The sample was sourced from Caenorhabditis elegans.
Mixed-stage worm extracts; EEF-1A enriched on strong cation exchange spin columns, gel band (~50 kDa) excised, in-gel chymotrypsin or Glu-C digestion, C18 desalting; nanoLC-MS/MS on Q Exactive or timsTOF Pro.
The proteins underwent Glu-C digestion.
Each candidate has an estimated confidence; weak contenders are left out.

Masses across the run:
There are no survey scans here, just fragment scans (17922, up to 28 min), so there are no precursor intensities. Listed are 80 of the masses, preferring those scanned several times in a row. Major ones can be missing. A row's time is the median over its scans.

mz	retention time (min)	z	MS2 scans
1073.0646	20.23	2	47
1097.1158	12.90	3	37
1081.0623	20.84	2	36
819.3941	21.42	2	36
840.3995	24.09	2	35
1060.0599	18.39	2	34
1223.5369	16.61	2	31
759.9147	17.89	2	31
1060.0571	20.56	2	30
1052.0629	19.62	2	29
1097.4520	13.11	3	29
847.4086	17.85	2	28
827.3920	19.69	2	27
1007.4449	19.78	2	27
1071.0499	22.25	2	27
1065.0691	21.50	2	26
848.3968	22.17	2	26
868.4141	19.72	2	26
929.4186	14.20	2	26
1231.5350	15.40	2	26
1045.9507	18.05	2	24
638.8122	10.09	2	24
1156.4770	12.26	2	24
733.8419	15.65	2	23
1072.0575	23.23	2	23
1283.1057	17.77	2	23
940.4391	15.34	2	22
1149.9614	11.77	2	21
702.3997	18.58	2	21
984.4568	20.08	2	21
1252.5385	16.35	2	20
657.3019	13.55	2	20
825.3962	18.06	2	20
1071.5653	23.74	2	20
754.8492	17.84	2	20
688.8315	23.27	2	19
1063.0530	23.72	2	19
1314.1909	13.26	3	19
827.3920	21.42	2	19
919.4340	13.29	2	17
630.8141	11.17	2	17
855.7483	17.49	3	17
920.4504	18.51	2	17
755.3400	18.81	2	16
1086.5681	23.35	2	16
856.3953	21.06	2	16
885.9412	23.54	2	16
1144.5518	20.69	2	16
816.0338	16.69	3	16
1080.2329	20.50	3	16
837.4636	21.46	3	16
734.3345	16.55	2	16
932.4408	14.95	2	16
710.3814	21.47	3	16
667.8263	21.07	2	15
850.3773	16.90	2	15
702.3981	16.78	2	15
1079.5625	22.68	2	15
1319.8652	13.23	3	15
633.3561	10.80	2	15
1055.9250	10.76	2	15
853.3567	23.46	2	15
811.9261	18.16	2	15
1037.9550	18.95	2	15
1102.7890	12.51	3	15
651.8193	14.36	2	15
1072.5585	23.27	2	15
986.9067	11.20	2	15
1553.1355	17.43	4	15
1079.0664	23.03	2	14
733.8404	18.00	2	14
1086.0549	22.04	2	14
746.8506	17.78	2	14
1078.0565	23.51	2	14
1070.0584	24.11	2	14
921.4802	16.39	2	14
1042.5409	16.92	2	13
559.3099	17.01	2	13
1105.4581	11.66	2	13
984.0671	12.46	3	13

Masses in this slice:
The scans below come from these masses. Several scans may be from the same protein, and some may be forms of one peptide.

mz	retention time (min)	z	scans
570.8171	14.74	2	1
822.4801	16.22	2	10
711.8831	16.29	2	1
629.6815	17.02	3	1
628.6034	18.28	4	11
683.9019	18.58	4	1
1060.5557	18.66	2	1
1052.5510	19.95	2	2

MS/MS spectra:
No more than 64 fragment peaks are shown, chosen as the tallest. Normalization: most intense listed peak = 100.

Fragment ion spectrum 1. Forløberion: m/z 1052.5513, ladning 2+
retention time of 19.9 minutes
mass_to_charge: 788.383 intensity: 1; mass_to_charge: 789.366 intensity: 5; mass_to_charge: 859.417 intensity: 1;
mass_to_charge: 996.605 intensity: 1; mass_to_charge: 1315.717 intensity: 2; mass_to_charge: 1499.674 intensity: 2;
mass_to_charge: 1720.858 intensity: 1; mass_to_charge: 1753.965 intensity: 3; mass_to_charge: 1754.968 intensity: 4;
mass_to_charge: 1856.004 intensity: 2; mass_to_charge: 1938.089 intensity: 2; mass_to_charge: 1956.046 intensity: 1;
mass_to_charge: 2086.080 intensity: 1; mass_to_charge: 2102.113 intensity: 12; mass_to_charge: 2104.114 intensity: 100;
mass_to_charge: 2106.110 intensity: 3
Possible identities: {"TGIIKPGMVVTFAPQN[+0.9840]VTTE": 0.25, "TGIIKPGMVVTFAPQNVTTE selected as M+1": 0.25, "TGIIKPGMVVTFAPQ[+0.9840]NVTTE": 0.10}
Source protein: Elongation factor 1-alpha (eef-1A.1, P53013), if the peptide is right
Peak annotations, taking the likeliest candidate:
789.366 → y7
1754.968 → b17
1856.004 → b18
996.605 → b10

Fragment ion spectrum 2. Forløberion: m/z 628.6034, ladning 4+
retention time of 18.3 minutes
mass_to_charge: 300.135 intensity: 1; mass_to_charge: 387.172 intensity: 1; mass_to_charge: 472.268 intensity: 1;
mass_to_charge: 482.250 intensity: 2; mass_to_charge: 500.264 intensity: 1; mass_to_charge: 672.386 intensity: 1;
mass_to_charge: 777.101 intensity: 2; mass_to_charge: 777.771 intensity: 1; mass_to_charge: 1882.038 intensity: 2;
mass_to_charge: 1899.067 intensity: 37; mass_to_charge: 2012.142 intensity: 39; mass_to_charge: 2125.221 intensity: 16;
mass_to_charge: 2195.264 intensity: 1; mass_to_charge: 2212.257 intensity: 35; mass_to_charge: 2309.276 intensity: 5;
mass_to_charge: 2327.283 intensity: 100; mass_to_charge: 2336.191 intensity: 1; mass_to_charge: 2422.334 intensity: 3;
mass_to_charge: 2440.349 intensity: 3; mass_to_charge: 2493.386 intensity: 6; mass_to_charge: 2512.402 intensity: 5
Possible identities: {"ALDSIIPPQRPTDRPLRLPLQD": 0.90}
Source protein: Elongation factor 1-alpha (eef-1A.1, P53013)
Peak annotations:
2327.283 → y20
2012.142 → y17
1899.067 → y16
2212.257 → y19
2125.221 → y18
2309.276 → y20-H2O
2440.349 → y21
1882.038 → y16-NH3

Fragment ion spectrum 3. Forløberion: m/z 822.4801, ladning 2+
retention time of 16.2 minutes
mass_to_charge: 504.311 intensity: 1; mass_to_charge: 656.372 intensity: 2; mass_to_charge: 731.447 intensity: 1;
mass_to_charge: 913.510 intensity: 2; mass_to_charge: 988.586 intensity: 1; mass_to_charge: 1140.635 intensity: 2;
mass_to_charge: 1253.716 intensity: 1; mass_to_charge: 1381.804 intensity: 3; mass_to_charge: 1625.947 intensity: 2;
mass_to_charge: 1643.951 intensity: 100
Possible identities: {"VYKIGGIGTVPVGRVE": 0.90}
Source protein: Elongation factor 1-alpha (eef-1A.1, P53013)
Peak annotations:
1643.951 → precursor
1381.804 → y14
1140.635 → y12
913.510 → y9
656.372 → y6
988.586 → b10
1253.716 → y13
504.311 → b4
731.447 → b7

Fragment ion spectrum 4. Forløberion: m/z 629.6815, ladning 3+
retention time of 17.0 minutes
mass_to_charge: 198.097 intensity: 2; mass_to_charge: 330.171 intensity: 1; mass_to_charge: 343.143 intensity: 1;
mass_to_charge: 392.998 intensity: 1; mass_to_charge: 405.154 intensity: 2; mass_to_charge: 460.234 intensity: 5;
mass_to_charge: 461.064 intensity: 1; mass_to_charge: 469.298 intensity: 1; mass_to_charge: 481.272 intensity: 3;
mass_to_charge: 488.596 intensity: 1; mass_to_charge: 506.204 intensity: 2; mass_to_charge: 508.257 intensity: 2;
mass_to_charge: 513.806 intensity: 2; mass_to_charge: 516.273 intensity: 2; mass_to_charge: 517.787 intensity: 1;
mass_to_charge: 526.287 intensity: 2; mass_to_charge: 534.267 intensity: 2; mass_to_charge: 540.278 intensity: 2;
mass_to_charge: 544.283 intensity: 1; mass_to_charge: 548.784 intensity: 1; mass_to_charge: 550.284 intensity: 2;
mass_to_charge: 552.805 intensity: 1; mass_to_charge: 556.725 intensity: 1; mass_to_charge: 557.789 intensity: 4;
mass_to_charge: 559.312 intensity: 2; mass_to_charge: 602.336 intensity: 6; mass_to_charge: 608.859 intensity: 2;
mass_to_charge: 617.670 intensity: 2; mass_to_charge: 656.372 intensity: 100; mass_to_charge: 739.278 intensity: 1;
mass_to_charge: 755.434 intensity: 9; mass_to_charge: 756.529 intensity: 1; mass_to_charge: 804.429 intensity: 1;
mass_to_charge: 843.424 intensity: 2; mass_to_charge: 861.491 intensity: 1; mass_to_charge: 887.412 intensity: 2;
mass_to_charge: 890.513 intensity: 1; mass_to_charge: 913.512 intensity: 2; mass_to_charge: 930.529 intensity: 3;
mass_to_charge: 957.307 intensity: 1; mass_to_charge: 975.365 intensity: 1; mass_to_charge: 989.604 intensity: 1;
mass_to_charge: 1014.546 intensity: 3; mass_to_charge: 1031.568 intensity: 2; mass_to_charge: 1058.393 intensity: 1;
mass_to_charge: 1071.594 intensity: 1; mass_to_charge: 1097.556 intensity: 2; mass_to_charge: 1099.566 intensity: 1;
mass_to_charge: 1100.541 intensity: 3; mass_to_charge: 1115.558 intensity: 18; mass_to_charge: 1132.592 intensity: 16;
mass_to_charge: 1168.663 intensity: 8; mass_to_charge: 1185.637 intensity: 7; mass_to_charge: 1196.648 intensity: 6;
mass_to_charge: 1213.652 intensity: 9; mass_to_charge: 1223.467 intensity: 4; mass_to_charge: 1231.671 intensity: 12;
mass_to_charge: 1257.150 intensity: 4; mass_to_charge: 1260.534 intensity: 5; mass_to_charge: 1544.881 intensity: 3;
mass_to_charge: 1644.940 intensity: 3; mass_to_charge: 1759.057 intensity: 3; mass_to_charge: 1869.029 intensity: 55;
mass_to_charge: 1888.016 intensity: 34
Against scan 3, the neutral mass is about 243.08 Da heavier. Shared peaks include scan 3's y6 and y9. Moved by the same mass: scan 3's b10 to 1231.671 (b12 here).
Possible identities: {"QDVYKIGGIGTVPVGRVE": 0.90}
Source protein: Elongation factor 1-alpha (eef-1A.1, P53013)
Peak annotations:
656.372 → y6
1115.558 → b11-NH3
1132.592 → b11
1231.671 → b12
755.434 → y7
1213.652 → b12-H2O
557.789 → b11-H2O^2+
1544.881 → y15
516.273 → b10^2+
913.512 → y9
559.312 → y5
843.424 → b8-H2O
1031.568 → b10
513.806 → y10^2+
861.491 → b17-H2O^2+
804.429 → b7

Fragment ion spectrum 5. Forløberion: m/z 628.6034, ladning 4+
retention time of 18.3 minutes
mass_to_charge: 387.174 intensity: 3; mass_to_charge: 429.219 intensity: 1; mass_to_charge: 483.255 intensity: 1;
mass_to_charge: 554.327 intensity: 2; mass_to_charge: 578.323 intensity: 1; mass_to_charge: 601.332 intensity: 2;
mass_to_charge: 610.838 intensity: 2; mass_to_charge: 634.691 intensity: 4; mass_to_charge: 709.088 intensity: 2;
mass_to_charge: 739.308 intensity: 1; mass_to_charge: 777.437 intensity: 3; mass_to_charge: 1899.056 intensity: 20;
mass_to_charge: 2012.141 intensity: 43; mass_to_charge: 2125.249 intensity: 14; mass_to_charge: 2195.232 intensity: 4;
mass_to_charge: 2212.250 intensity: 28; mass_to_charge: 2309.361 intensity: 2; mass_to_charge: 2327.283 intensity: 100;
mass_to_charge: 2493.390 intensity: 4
Same precursor as scan 2 and at about the same time. Shared peaks include that scan's y16, y17, y18, y19 and y20.
Possible identities: {"ALDSIIPPQRPTDRPLRLPLQD": 0.85}
Source protein: Elongation factor 1-alpha (eef-1A.1, P53013)
Peak annotations:
2327.283 → y20
2012.141 → y17
2212.250 → y19
1899.056 → y16
2125.249 → y18
2195.232 → y19-NH3
554.327 → y9^2+
709.088 → y18^3+
601.332 → y15^3+

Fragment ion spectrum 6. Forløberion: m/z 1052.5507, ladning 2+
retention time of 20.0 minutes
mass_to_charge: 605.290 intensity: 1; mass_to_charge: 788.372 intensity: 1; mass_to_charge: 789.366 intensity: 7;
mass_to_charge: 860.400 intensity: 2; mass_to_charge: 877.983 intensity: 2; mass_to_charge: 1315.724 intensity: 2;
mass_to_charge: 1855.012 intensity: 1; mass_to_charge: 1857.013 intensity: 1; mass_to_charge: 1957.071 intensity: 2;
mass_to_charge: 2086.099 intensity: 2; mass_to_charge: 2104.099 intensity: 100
Possible identities: {"TGIIKPGMVVTFAPQN[+0.9840]VTTE": 0.40, "TGIIKPGMVVTFAPQ[+0.9840]NVTTE": 0.20}
Source protein: Elongation factor 1-alpha (eef-1A.1, P53013), if the peptide is right
Peak annotations, taking the likeliest candidate:
2104.099 → precursor
789.366 → y7
1315.724 → b13
860.400 → y8
877.983 → b17^2+
1957.071 → b19

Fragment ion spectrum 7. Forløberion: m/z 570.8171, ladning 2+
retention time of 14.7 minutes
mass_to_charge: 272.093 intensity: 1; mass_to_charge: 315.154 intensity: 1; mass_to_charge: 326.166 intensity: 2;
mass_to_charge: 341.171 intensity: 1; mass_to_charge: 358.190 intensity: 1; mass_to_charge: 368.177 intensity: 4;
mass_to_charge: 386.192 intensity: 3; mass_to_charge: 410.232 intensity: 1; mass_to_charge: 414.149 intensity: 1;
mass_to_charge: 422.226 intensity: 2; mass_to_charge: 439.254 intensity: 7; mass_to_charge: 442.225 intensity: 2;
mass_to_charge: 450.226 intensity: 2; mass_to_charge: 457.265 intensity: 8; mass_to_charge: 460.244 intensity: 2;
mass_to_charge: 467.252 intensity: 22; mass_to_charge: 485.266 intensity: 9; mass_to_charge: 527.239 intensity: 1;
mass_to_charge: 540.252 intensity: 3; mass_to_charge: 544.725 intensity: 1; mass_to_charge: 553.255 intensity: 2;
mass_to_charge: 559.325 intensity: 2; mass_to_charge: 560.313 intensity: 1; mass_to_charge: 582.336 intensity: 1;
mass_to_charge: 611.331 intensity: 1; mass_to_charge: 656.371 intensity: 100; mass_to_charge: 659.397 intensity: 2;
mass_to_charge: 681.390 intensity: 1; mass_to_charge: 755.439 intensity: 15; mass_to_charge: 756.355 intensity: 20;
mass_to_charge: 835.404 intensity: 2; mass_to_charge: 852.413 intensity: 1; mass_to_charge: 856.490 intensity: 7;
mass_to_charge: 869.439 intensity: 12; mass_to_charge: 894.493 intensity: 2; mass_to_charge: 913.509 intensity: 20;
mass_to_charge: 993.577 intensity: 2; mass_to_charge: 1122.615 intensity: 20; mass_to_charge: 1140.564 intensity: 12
Relative to scan 3, the neutral mass is about 503.33 Da lighter. Shared peaks include that scan's y6 and y9. Moved by the same mass: scan 3's b10 to 485.266 (b6 here).
Possible identities: {"GGIGTVPVGRVE": 0.99}
Source protein: Elongation factor 1-alpha (eef-1A.1, P53013)
Peak annotations:
656.371 → y6
467.252 → b6-H2O
913.509 → y9
755.439 → y7
485.266 → b6
457.265 → y9^2+
439.254 → b10-NH3^2+
856.490 → y8
993.577 → b11
559.325 → y5
460.244 → y4
681.390 → b8
582.336 → b7

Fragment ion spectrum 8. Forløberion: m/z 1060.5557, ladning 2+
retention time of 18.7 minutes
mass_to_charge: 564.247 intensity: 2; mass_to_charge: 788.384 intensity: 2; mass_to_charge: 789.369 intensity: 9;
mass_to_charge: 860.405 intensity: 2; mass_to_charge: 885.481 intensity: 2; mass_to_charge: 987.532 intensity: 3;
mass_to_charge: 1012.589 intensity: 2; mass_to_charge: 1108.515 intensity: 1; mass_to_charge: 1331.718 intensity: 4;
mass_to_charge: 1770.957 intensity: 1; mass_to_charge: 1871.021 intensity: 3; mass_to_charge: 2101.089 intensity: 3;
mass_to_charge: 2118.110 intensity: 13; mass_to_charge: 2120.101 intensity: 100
Possible identities: {"TGIIKPGM[+15.9949]VVTFAPQN[+0.9840]VTTE": 0.70, "TGIIKPGM[+15.9949]VVTFAPQ[+0.9840]NVTTE": 0.05}
Source protein: Elongation factor 1-alpha (eef-1A.1, P53013), if the peptide is right
Peak annotations, taking the likeliest candidate:
2120.101 → precursor
789.369 → y7
1331.718 → b13
564.247 → y5
860.405 → y8
1012.589 → b10
1108.515 → y10
1770.957 → b17

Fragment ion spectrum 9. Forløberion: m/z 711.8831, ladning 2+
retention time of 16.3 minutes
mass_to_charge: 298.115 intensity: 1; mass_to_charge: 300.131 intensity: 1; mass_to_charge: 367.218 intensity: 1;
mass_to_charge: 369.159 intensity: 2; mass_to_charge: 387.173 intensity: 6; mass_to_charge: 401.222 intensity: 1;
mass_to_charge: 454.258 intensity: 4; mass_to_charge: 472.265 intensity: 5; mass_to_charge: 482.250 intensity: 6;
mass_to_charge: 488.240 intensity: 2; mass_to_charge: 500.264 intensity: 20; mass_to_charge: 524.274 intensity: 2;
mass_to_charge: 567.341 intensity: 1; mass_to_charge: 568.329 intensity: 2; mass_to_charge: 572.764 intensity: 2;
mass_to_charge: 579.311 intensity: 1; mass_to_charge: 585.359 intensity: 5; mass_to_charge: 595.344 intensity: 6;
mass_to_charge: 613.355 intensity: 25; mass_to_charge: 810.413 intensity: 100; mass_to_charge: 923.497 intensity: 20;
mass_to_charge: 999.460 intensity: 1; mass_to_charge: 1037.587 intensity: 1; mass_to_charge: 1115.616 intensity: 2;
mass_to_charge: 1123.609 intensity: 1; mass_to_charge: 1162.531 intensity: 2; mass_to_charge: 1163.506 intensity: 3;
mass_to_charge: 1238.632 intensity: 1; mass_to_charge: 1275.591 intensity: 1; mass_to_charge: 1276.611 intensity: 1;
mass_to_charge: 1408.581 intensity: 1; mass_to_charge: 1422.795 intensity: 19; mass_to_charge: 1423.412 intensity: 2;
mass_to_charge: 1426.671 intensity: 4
Relative to scan 2, this peptide measures about 1088.63 Da lighter. Shifted by that mass: that scan's y17 to 923.497 (y8 here), y19 to 1123.609 (y10 here), y20 to 1238.632 (y11 here).
Possible identities: {"ALDSIIPPQRPTD": 0.90}
Source protein: Elongation factor 1-alpha (eef-1A.1, P53013)
Peak annotations:
810.413 → y7
613.355 → b6
500.264 → b5
923.497 → y8
595.344 → b6-H2O
585.359 → a6
488.240 → y4
1238.632 → y11
1123.609 → y10

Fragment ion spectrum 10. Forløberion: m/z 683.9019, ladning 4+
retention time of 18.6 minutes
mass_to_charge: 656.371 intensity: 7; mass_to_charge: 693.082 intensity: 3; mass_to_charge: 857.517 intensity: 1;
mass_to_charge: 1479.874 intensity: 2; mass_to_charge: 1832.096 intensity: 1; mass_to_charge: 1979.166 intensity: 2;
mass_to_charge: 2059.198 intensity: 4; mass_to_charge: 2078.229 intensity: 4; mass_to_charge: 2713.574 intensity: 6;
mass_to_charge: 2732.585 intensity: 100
Possible identities: {"RPLRLPLQDVYKIGGIGTVPVGRVE": 0.60}
Source protein: Elongation factor 1-alpha (eef-1A.1, P53013), if the peptide is right
Peak annotations:
2732.585 → precursor
656.371 → y6
2059.198 → b19-H2O
693.082 → b19^3+
1479.874 → b12

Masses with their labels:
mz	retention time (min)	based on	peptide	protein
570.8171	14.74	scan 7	GGIGTVPVGRVE	eef-1A.1
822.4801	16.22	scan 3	VYKIGGIGTVPVGRVE	eef-1A.1
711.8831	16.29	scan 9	ALDSIIPPQRPTD	eef-1A.1
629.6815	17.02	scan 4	QDVYKIGGIGTVPVGRVE	eef-1A.1
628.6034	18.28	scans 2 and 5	ALDSIIPPQRPTDRPLRLPLQD	eef-1A.1
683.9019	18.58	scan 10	RPLRLPLQDVYKIGGIGTVPVGRVE (uncertain)	eef-1A.1, if the peptide is right
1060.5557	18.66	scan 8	TGIIKPGM[+15.9949]VVTFAPQN[+0.9840]VTTE (uncertain)	eef-1A.1, if the peptide is right
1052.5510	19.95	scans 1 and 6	TGIIKPGMVVTFAPQN[+0.9840]VTTE (only a guess)	eef-1A.1, if the peptide is right

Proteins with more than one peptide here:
- Scans 2, 3, 4, 5, 7 and 9: 5 peptides of Elongation factor 1-alpha (eef-1A.1, P53013). These scans cover residues 231-268 of its 463 residues. Scans 1, 6, 8 and 10 may belong here too.